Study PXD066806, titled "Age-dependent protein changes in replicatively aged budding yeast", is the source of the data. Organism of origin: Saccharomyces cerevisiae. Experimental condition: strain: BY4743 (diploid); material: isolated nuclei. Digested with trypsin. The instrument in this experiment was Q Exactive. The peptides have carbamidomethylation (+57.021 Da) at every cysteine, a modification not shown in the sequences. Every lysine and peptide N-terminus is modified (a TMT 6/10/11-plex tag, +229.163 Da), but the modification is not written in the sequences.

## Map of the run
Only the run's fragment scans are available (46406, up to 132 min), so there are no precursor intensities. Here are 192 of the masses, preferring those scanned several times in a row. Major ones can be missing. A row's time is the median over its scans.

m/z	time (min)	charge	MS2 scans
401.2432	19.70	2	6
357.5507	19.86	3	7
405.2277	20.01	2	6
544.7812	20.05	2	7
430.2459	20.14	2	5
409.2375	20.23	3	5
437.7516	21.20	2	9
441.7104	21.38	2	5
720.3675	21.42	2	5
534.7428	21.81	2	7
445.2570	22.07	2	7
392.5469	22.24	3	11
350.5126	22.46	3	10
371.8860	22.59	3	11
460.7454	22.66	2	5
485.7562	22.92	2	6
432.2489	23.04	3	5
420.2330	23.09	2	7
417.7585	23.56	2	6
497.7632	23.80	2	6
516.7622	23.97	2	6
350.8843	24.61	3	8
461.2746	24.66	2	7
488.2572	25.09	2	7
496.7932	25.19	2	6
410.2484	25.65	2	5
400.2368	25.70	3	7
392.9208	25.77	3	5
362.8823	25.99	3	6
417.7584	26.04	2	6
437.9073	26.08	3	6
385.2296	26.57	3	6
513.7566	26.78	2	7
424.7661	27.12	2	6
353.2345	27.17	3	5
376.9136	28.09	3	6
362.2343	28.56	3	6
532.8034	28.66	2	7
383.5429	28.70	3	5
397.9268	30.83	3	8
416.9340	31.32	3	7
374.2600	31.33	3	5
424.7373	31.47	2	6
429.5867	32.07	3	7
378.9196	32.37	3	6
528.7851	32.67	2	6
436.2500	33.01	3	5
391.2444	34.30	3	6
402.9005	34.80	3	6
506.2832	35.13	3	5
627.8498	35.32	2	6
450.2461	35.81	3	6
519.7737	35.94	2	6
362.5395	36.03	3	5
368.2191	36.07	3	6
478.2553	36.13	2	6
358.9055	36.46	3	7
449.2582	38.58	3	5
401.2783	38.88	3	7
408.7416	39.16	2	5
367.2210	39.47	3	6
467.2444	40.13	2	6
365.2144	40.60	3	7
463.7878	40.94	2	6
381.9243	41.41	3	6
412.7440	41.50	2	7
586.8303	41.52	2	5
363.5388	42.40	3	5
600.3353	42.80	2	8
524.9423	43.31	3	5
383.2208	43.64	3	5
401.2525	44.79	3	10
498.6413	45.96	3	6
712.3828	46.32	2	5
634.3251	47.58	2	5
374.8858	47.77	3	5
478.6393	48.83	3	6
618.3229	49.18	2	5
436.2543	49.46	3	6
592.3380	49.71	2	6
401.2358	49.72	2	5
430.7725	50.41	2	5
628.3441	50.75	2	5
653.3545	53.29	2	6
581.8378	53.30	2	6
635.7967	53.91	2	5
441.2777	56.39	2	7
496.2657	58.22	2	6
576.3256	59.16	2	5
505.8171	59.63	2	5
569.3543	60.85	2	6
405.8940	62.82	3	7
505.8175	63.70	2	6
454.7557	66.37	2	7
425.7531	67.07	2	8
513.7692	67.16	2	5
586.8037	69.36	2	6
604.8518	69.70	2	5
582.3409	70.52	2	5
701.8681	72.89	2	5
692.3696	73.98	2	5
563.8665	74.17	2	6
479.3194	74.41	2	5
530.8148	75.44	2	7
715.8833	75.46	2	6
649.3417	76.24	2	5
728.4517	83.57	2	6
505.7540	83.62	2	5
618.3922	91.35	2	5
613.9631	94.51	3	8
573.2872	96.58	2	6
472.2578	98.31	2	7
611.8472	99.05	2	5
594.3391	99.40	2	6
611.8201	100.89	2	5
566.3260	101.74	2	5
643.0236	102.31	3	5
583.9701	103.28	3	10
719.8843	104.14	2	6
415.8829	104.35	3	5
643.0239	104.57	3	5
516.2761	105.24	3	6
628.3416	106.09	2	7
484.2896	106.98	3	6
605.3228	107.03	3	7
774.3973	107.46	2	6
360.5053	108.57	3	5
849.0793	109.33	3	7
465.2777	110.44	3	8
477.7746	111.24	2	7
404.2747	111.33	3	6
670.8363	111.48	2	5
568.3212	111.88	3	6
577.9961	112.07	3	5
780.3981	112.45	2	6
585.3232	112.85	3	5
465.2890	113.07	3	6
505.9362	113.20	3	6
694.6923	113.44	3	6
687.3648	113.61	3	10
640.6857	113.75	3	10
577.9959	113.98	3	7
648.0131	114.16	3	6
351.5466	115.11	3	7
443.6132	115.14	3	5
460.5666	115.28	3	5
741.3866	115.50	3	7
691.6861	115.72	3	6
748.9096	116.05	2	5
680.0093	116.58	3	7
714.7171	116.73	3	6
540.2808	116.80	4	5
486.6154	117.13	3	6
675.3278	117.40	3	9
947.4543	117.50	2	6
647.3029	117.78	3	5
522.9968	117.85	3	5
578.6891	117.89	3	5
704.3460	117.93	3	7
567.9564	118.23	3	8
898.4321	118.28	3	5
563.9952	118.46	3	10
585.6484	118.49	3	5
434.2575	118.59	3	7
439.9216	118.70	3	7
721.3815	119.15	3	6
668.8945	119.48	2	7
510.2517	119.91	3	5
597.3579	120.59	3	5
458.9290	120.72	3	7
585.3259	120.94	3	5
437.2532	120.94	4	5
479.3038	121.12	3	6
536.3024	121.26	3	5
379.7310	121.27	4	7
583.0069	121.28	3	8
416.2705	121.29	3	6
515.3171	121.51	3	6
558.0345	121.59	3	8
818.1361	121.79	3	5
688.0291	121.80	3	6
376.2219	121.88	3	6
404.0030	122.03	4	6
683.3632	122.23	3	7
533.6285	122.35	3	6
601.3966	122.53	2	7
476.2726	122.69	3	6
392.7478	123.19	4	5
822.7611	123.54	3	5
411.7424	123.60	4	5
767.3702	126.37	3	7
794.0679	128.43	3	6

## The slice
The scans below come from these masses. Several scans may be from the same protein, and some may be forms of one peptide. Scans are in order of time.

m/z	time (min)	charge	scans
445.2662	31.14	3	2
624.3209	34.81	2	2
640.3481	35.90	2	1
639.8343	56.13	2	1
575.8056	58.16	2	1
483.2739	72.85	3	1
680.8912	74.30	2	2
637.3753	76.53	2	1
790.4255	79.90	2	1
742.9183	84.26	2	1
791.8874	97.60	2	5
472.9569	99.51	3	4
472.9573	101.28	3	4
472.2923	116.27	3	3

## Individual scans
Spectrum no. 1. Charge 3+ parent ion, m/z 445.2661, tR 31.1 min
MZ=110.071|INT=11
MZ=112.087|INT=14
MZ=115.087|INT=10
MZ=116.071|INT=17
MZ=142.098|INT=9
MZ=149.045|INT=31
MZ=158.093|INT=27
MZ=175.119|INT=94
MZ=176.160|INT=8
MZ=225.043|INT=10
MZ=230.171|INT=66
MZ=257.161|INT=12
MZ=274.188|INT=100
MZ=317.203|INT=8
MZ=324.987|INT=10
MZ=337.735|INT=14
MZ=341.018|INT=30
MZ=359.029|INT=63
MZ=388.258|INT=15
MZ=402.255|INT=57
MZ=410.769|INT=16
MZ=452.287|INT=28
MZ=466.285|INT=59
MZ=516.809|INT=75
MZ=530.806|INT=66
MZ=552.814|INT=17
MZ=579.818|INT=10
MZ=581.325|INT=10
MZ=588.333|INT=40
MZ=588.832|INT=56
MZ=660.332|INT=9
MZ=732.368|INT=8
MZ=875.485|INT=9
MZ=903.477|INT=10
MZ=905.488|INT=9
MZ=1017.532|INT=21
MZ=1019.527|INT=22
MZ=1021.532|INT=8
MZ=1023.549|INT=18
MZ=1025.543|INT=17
Proposed sequence: SKEQEVR
ID confidence: fairly confident
From: V-type proton ATPase subunit d (VMA6, P32366)
Peak annotations: y1 at 175.119; y2 at 274.188; y5 at 660.332; b1 at 317.203; b2^2 at 337.735; b3^2 at 402.255; b4^2 at 466.285; b5^2 at 530.806; y1-NH3 at 158.093; y2-NH3 at 257.161; imm(R-NH3) at 112.087; intact tag at 230.171

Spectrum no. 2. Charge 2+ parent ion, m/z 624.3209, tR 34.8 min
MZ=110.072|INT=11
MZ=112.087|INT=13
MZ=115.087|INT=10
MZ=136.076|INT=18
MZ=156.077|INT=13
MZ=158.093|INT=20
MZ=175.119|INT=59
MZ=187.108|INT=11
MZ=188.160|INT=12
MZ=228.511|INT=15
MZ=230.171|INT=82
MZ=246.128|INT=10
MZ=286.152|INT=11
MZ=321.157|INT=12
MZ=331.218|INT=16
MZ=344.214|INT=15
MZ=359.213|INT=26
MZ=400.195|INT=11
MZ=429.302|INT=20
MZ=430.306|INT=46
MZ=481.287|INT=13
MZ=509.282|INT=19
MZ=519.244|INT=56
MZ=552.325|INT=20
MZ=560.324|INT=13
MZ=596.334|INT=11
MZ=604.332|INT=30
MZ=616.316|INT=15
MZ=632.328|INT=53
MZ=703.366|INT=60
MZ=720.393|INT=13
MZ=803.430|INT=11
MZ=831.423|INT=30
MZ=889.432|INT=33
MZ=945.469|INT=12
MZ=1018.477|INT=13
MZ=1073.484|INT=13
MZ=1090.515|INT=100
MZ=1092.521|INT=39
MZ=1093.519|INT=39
Proposed sequence: ECIAQNQR
ID confidence: confident
From: V-type proton ATPase subunit d (VMA6, P32366)
Peak annotations: y1 at 175.119; y5 at 616.316; y7 at 889.432; b1 at 359.213; b2 at 519.244; b3 at 632.328; b4 at 703.366; b5 at 831.423; b6 at 945.469; y1-NH3 at 158.093; y2-NH3 at 286.152; y3-NH3 at 400.195; a1 at 331.218; a3 at 604.332; a5 at 803.430; imm(R-NH3) at 112.087; intact tag at 230.171

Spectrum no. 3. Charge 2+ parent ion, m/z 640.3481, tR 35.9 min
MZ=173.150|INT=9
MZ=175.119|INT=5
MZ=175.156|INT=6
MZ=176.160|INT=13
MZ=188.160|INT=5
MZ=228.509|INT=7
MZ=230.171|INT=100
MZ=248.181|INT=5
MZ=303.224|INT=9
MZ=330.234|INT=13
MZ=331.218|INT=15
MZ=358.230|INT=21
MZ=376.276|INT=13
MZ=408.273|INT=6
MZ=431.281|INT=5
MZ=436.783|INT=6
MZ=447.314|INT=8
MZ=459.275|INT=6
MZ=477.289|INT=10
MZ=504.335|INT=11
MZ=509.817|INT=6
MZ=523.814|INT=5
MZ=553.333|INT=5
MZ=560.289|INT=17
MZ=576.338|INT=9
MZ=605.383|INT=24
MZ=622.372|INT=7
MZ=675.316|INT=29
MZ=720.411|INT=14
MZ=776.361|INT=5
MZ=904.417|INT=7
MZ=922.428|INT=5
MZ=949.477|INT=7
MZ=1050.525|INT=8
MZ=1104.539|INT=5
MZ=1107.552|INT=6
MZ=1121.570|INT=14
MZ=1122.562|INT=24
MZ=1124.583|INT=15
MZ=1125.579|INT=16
Proposed sequence: TNDDTGAK
ID confidence: confident
From: Small ribosomal subunit protein mS47 (EHD3, P28817)
Peak annotations: y1 at 376.276; y2 at 447.314; y3 at 504.335; y4 at 605.383; y5 at 720.411; y7 at 949.477; b1 at 331.218; b3 at 560.289; b4 at 675.316; b5 at 776.361; b7 at 904.417; a1 at 303.224; intact tag at 230.171

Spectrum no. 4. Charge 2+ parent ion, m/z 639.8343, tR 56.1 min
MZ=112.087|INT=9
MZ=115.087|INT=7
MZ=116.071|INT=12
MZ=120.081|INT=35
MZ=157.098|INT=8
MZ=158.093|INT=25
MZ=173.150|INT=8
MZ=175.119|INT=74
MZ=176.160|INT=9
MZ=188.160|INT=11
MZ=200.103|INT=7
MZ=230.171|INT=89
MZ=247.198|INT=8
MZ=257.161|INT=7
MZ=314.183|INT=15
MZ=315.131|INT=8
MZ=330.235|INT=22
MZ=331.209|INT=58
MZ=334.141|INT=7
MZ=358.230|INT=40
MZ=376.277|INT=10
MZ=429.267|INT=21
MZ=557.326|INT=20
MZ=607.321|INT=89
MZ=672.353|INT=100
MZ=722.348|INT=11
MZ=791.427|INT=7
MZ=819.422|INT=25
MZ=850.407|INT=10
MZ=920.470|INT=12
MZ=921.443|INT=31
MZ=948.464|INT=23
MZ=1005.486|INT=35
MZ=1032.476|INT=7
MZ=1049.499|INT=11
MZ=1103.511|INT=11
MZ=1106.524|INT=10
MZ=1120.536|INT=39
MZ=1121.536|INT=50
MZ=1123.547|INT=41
Proposed sequence: QAQDFEGVR
ID confidence: confident
From: V-type proton ATPase subunit d (VMA6, P32366)
Peak annotations: y1 at 175.119; y3 at 331.209; y5 at 607.321; y6 at 722.348; y7 at 850.407; y8 at 921.443; b1 at 358.230; b2 at 429.267; b3 at 557.326; b4 at 672.353; b5 at 819.422; b6 at 948.464; b7 at 1005.486; y1-NH3 at 158.093; y2-NH3 at 257.161; y3-NH3 at 314.183; a1 at 330.235; a5 at 791.427; a6 at 920.470; int(GV) at 157.098; int(AQ) at 200.103; int(AQD) at 315.131; int(FEG) at 334.141; imm(R-NH3) at 112.087; imm(F) at 120.081; intact tag at 230.171

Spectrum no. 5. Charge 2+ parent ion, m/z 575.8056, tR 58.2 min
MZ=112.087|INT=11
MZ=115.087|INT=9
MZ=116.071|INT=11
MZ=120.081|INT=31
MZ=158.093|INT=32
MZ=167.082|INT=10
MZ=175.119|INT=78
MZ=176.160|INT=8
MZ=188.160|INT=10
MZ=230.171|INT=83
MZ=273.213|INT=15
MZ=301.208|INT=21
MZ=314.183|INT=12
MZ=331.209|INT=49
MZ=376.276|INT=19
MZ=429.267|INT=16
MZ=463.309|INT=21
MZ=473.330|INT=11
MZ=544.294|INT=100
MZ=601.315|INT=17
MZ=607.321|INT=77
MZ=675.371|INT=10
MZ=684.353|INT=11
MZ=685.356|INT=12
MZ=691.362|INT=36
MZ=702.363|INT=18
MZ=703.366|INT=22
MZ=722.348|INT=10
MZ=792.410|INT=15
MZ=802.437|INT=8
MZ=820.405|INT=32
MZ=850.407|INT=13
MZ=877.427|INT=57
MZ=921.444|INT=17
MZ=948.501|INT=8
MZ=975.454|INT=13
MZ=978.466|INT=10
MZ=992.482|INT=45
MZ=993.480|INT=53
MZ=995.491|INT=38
Against scan 4, this peptide measures about 128.06 Da lighter. The peaks in common include that scan's y1, y3, y5, y6 and y7. Moved by the same mass: that scan's b2 to 301.208 (b1 here), b3 to 429.267 (b2 here), b4 to 544.294 (b3 here), b5 to 691.362 (b4 here), b6 to 820.405 (b5 here).
Proposed sequence: AQDFEGVR
ID confidence: confident
From: V-type proton ATPase subunit d (VMA6, P32366)
Peak annotations: y1 at 175.119; y3 at 331.209; y5 at 607.321; y6 at 722.348; y7 at 850.407; b1 at 301.208; b2 at 429.267; b3 at 544.294; b4 at 691.362; b5 at 820.405; b6 at 877.427; y1-NH3 at 158.093; y3-NH3 at 314.183; a1 at 273.213; a5 at 792.410; imm(R-NH3) at 112.087; imm(F) at 120.081; intact tag at 230.171

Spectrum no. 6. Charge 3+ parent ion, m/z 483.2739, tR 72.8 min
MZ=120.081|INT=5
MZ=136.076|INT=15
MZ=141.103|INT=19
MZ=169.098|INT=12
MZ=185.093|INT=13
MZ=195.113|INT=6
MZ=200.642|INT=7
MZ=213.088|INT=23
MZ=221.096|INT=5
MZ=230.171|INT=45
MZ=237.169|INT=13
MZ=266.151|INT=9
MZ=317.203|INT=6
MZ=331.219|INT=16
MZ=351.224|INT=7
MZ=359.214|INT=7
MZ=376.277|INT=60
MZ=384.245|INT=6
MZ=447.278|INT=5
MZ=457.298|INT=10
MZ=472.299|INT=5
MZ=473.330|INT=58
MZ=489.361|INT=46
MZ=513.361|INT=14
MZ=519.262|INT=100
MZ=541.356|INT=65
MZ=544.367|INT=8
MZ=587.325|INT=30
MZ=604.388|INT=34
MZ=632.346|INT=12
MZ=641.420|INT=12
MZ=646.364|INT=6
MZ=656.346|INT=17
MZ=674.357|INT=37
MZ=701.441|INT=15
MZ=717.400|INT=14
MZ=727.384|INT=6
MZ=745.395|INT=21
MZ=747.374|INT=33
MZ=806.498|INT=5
Proposed sequence: SSDIDPDLK
ID confidence: confident
From: V-type proton ATPase subunit d (VMA6, P32366)
Peak annotations: y1 at 376.277; y2 at 489.361; y3 at 604.388; y4 at 701.441; y4^2 at 351.224; b1 at 317.203; b3 at 519.262; b4 at 632.346; b5 at 747.374; intact tag at 230.171

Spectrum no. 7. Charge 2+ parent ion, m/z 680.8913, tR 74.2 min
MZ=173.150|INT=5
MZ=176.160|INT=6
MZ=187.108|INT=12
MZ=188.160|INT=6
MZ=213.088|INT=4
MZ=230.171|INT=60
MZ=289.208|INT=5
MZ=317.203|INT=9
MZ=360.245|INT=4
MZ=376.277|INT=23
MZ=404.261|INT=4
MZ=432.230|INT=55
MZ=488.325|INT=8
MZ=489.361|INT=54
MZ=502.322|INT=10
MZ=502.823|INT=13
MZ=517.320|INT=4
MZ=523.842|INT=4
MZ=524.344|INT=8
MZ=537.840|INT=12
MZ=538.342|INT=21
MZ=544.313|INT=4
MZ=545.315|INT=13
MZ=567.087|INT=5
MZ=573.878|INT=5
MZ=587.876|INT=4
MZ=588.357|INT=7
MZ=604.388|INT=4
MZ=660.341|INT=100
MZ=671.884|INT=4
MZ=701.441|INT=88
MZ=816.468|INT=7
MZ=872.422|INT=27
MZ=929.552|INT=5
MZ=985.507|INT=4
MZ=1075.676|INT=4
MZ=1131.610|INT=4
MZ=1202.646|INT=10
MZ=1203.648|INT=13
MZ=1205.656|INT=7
Compared with scan 6, this peptide measures about 87.03 Da lighter. Recurring here: scan 6's b1, y1, y2, y3 and y4. Shifted by that mass: that scan's b3 to 432.230 (b2 here), b4 to 545.315 (b3 here), b5 to 660.341 (b4 here).
Proposed sequence: SDIDPDLK
ID confidence: confident
From: V-type proton ATPase subunit d (VMA6, P32366)
Peak annotations: y1 at 376.277; y2 at 489.361; y3 at 604.388; y4 at 701.441; y5 at 816.468; y6 at 929.552; b1 at 317.203; b2 at 432.230; b3 at 545.315; b4 at 660.341; b6 at 872.422; b7 at 985.507; a1 at 289.208; a3 at 517.320; precursor-H2O^2 at 671.884; int(DP) at 213.088; intact tag at 230.171

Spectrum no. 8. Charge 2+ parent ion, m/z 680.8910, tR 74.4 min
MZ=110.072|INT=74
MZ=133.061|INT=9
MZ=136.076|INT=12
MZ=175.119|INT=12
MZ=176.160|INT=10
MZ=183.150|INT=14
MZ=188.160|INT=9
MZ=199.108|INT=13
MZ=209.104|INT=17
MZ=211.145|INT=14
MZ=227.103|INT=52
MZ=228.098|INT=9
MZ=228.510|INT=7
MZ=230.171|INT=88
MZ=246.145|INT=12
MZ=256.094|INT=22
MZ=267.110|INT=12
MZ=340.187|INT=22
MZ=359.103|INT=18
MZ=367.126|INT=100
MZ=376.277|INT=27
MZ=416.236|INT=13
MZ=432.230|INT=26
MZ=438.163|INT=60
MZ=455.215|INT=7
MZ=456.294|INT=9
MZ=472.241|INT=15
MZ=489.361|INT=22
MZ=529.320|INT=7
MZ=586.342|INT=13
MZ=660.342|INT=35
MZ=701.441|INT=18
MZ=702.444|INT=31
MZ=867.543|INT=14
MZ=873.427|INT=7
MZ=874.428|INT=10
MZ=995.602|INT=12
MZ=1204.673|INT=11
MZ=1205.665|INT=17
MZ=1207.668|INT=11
The same precursor as scan 7 and at about the same time. Recurring here: scan 7's b2, b4, y1, y2 and y4.
Proposed sequence: SDIDPDLK
ID confidence: leaning
From: V-type proton ATPase subunit d (VMA6, P32366), if the peptide is right
Peak annotations: y1 at 376.277; y2 at 489.361; y4 at 701.441; b2 at 432.230; b4 at 660.342; intact tag at 230.171

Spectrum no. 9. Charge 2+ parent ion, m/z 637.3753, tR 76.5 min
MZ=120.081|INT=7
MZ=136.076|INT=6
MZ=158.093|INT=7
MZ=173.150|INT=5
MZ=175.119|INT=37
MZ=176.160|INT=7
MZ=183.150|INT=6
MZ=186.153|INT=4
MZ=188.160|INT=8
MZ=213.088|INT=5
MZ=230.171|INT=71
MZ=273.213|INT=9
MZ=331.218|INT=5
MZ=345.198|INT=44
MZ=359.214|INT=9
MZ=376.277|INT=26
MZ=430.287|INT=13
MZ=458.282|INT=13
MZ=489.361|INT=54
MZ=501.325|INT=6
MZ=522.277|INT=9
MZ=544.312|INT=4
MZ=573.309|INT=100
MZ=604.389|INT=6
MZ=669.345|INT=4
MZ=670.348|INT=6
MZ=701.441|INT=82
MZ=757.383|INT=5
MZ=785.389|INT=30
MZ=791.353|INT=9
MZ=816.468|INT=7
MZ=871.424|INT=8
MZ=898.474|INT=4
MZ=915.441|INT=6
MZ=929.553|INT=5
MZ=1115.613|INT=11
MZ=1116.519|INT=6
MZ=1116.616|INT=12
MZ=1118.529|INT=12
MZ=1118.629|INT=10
Relative to scan 7, this peptide measures about 87.03 Da lighter. Recurring here: that scan's y1, y2, y3, y4, y5 and y6. Shifted by that mass: that scan's b2 to 345.198 (b1 here), b3 to 458.282 (b2 here), b4 to 573.309 (b3 here), b6 to 785.389 (b5 here), b7 to 898.474 (b6 here).
Proposed sequence: DIDPDLK
ID confidence: confident
From: V-type proton ATPase subunit d (VMA6, P32366)
Peak annotations: y1 at 376.277; y2 at 489.361; y3 at 604.389; y4 at 701.441; y5 at 816.468; y6 at 929.553; b1 at 345.198; b2 at 458.282; b3 at 573.309; b5 at 785.389; b6 at 898.474; a2 at 430.287; int(DP) at 213.088; intact tag at 230.171

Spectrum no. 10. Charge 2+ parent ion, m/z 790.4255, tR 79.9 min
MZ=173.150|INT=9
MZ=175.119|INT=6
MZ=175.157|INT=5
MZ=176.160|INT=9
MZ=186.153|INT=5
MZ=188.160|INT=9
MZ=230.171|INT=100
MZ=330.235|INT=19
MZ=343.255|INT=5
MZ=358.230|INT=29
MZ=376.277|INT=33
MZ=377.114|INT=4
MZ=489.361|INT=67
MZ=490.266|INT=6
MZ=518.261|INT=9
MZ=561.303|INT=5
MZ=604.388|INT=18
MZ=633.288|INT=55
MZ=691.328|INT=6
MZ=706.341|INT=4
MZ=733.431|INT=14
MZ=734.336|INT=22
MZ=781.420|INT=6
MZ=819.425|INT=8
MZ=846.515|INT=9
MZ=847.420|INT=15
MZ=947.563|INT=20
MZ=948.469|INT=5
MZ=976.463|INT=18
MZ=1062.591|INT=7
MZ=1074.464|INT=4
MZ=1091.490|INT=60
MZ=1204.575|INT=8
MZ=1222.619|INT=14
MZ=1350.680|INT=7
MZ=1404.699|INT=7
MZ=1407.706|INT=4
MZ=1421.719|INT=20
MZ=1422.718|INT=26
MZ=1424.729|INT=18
Proposed sequence: QCDTLEDLK
ID confidence: confident
From: V-type proton ATPase subunit d (VMA6, P32366)
Peak annotations: y1 at 376.277; y2 at 489.361; y3 at 604.388; y4 at 733.431; y5 at 846.515; y6 at 947.563; y7 at 1062.591; y8 at 1222.619; b1 at 358.230; b2 at 518.261; b3 at 633.288; b4 at 734.336; b5 at 847.420; b6 at 976.463; b7 at 1091.490; b8 at 1204.575; b7-NH3 at 1074.464; a1 at 330.235; a2 at 490.266; a4 at 706.341; a5 at 819.425; a6 at 948.469; precursor-H2O^2 at 781.420; int(CDT) at 377.114; intact tag at 230.171

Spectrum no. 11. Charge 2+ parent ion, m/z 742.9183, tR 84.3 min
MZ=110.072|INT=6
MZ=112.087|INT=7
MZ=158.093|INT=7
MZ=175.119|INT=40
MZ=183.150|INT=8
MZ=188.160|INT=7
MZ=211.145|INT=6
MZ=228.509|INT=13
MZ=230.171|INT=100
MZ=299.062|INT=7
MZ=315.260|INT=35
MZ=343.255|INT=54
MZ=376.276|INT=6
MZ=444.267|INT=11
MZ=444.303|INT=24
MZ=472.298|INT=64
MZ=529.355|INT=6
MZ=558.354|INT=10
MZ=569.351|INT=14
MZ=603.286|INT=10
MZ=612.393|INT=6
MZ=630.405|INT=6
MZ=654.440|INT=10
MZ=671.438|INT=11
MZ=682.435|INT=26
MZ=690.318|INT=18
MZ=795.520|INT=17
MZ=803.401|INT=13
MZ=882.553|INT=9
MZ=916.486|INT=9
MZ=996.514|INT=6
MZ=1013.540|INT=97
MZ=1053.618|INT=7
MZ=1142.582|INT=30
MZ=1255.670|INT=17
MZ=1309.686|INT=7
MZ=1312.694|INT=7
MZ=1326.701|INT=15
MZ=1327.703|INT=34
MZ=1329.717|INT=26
Proposed sequence: LEPLLSGGGQER
ID confidence: confident
From: Cysteine desulfurase, mitochondrial (NFS1, P25374)
Peak annotations: y1 at 175.119; y6 at 603.286; y7 at 690.318; y8 at 803.401; y9 at 916.486; y10 at 1013.540; y11 at 1142.582; b1 at 343.255; b2 at 472.298; b3 at 569.351; b4 at 682.435; b5 at 795.520; b6 at 882.553; b9 at 1053.618; y1-NH3 at 158.093; y10-NH3 at 996.514; a1 at 315.260; a2 at 444.303; a4 at 654.440; int(PL-CO) at 183.150; int(PL) at 211.145; imm(R-NH3) at 112.087; intact tag at 230.171

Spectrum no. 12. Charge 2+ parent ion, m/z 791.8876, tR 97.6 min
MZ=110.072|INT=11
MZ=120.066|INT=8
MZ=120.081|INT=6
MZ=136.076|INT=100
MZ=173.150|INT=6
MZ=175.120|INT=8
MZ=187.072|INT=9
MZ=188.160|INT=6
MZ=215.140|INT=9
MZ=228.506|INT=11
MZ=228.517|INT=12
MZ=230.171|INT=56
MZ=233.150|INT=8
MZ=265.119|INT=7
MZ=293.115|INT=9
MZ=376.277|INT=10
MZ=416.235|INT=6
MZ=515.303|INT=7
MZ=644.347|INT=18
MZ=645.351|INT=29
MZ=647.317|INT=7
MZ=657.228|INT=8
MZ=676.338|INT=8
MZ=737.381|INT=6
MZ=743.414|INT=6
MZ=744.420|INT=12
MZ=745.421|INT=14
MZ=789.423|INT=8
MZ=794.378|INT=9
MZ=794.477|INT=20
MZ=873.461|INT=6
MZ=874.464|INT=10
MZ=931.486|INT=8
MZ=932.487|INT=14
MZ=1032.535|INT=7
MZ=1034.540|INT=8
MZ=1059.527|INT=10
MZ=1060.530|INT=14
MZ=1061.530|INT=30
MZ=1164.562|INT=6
Proposed sequence: no peptide assigned

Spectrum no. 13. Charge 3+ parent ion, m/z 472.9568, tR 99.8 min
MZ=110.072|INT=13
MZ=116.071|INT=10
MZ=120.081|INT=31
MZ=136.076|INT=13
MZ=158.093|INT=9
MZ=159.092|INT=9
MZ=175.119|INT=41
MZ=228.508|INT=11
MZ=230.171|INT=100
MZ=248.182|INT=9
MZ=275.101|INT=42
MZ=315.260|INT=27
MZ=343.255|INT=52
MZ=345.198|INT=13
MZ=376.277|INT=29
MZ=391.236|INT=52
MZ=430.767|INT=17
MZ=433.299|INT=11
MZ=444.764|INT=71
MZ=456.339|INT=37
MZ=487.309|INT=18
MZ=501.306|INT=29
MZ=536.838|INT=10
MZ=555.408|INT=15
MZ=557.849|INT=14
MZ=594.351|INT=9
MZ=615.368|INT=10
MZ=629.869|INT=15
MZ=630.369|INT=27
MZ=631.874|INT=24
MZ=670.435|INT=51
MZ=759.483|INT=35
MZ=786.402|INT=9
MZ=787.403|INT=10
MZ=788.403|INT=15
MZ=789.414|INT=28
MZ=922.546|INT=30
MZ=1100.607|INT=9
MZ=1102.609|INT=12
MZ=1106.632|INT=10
Proposed sequence: DKGEILQR
ID confidence: confident
From: V-type proton ATPase subunit d (VMA6, P32366)
Peak annotations: y1 at 175.119; y7^2 at 536.838; b1 at 345.198; b3 at 759.483; b4^2 at 444.764; b5^2 at 501.306; b6^2 at 557.849; y1-NH3 at 158.093; intact tag at 230.171

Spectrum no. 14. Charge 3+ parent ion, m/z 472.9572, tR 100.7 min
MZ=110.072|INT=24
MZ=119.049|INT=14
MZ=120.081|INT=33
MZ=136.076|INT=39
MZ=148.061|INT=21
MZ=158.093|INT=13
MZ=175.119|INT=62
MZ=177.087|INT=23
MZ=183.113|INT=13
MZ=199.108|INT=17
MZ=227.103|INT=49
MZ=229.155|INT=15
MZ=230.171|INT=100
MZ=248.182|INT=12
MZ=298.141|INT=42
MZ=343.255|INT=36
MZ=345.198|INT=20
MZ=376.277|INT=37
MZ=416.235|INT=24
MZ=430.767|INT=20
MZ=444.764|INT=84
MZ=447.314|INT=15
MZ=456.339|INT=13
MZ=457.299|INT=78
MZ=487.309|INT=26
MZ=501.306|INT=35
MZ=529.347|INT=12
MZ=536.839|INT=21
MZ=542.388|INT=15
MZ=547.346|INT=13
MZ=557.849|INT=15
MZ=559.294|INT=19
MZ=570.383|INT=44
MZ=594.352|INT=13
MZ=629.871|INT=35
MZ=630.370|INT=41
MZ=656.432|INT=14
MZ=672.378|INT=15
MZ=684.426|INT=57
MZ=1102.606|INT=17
The same precursor as scan 13. The peaks in common include that scan's b1, b4^2, b5^2, b6^2, y1 and y7^2.
Proposed sequence: DKGEILQR
ID confidence: confident
From: V-type proton ATPase subunit d (VMA6, P32366)
Peak annotations: y1 at 175.119; y4 at 529.347; y7^2 at 536.839; b1 at 345.198; b4^2 at 444.764; b5^2 at 501.306; b6^2 at 557.849; y1-NH3 at 158.093; intact tag at 230.171

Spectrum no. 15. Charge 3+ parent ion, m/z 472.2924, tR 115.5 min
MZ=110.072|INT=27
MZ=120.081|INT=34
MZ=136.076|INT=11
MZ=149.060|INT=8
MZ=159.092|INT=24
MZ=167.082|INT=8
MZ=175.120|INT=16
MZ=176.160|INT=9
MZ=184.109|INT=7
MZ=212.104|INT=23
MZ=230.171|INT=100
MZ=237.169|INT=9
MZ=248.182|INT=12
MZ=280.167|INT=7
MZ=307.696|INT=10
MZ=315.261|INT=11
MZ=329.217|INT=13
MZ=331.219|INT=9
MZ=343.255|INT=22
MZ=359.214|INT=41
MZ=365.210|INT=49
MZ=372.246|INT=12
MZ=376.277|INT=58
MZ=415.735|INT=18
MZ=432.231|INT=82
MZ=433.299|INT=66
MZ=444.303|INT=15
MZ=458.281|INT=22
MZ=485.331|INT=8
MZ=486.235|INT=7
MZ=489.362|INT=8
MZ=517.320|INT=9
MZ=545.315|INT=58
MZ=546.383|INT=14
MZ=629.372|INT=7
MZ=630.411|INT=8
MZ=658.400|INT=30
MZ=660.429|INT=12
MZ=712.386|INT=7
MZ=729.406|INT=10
Proposed sequence: SDLLPNIGK
ID confidence: confident
From: V-type proton ATPase subunit d (VMA6, P32366)
Peak annotations: y1 at 376.277; y2 at 433.299; y3 at 546.383; y4 at 660.429; b2 at 432.231; b3 at 545.315; b4 at 658.400; a3 at 517.320; intact tag at 230.171

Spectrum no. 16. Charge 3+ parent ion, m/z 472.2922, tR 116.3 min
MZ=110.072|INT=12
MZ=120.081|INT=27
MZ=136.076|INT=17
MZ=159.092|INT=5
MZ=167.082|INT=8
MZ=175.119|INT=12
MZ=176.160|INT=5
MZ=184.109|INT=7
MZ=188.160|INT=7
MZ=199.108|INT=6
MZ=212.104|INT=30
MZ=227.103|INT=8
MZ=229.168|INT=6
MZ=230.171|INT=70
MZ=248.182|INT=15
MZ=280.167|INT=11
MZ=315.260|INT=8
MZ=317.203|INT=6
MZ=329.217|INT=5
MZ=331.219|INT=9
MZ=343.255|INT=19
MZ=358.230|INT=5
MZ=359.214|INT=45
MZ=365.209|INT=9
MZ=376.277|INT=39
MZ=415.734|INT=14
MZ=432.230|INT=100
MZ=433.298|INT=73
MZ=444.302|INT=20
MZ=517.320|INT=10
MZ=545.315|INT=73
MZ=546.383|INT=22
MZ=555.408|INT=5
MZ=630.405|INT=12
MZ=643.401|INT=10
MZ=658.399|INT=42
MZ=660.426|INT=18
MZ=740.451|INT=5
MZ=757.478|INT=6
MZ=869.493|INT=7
The same precursor as scan 15. The peaks in common include that scan's b2, b3, b4, y1, y2, y3 and y4.
Proposed sequence: SDLLPNIGK
ID confidence: confident
From: V-type proton ATPase subunit d (VMA6, P32366)
Peak annotations: y1 at 376.277; y2 at 433.298; y3 at 546.383; y4 at 660.426; y5 at 757.478; b1 at 317.203; b2 at 432.230; b3 at 545.315; b4 at 658.399; b6 at 869.493; y4-NH3 at 643.401; y5-NH3 at 740.451; a3 at 517.320; a4 at 630.405; int(PN-CO) at 184.109; int(PN) at 212.104; intact tag at 230.171

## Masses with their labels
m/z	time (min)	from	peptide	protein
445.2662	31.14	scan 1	SKEQEVR	VMA6
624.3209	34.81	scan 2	ECIAQNQR	VMA6
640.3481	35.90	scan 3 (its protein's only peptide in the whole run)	TNDDTGAK	EHD3 (rests on one peptide)
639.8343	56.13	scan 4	QAQDFEGVR	VMA6
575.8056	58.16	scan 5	AQDFEGVR	VMA6
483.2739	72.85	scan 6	SSDIDPDLK	VMA6
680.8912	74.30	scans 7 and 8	SDIDPDLK	VMA6
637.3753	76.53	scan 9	DIDPDLK	VMA6
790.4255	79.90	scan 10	QCDTLEDLK	VMA6
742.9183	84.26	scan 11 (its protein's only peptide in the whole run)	LEPLLSGGGQER	NFS1 (rests on one peptide)
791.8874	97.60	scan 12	unknown	-
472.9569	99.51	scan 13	DKGEILQR	VMA6
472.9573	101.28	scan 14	DKGEILQR	VMA6
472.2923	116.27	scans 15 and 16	SDLLPNIGK	VMA6

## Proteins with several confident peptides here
- Scans 1, 2, 4, 5, 6, 7, 9, 10, 13, 14, 15 and 16: 10 peptides of V-type proton ATPase subunit d (VMA6, P32366). These scans cover residues 35-43, 119-126, 230-247, 258-266, 315-321 and 328-335 of its 345 residues. Scan 8 may belong here too.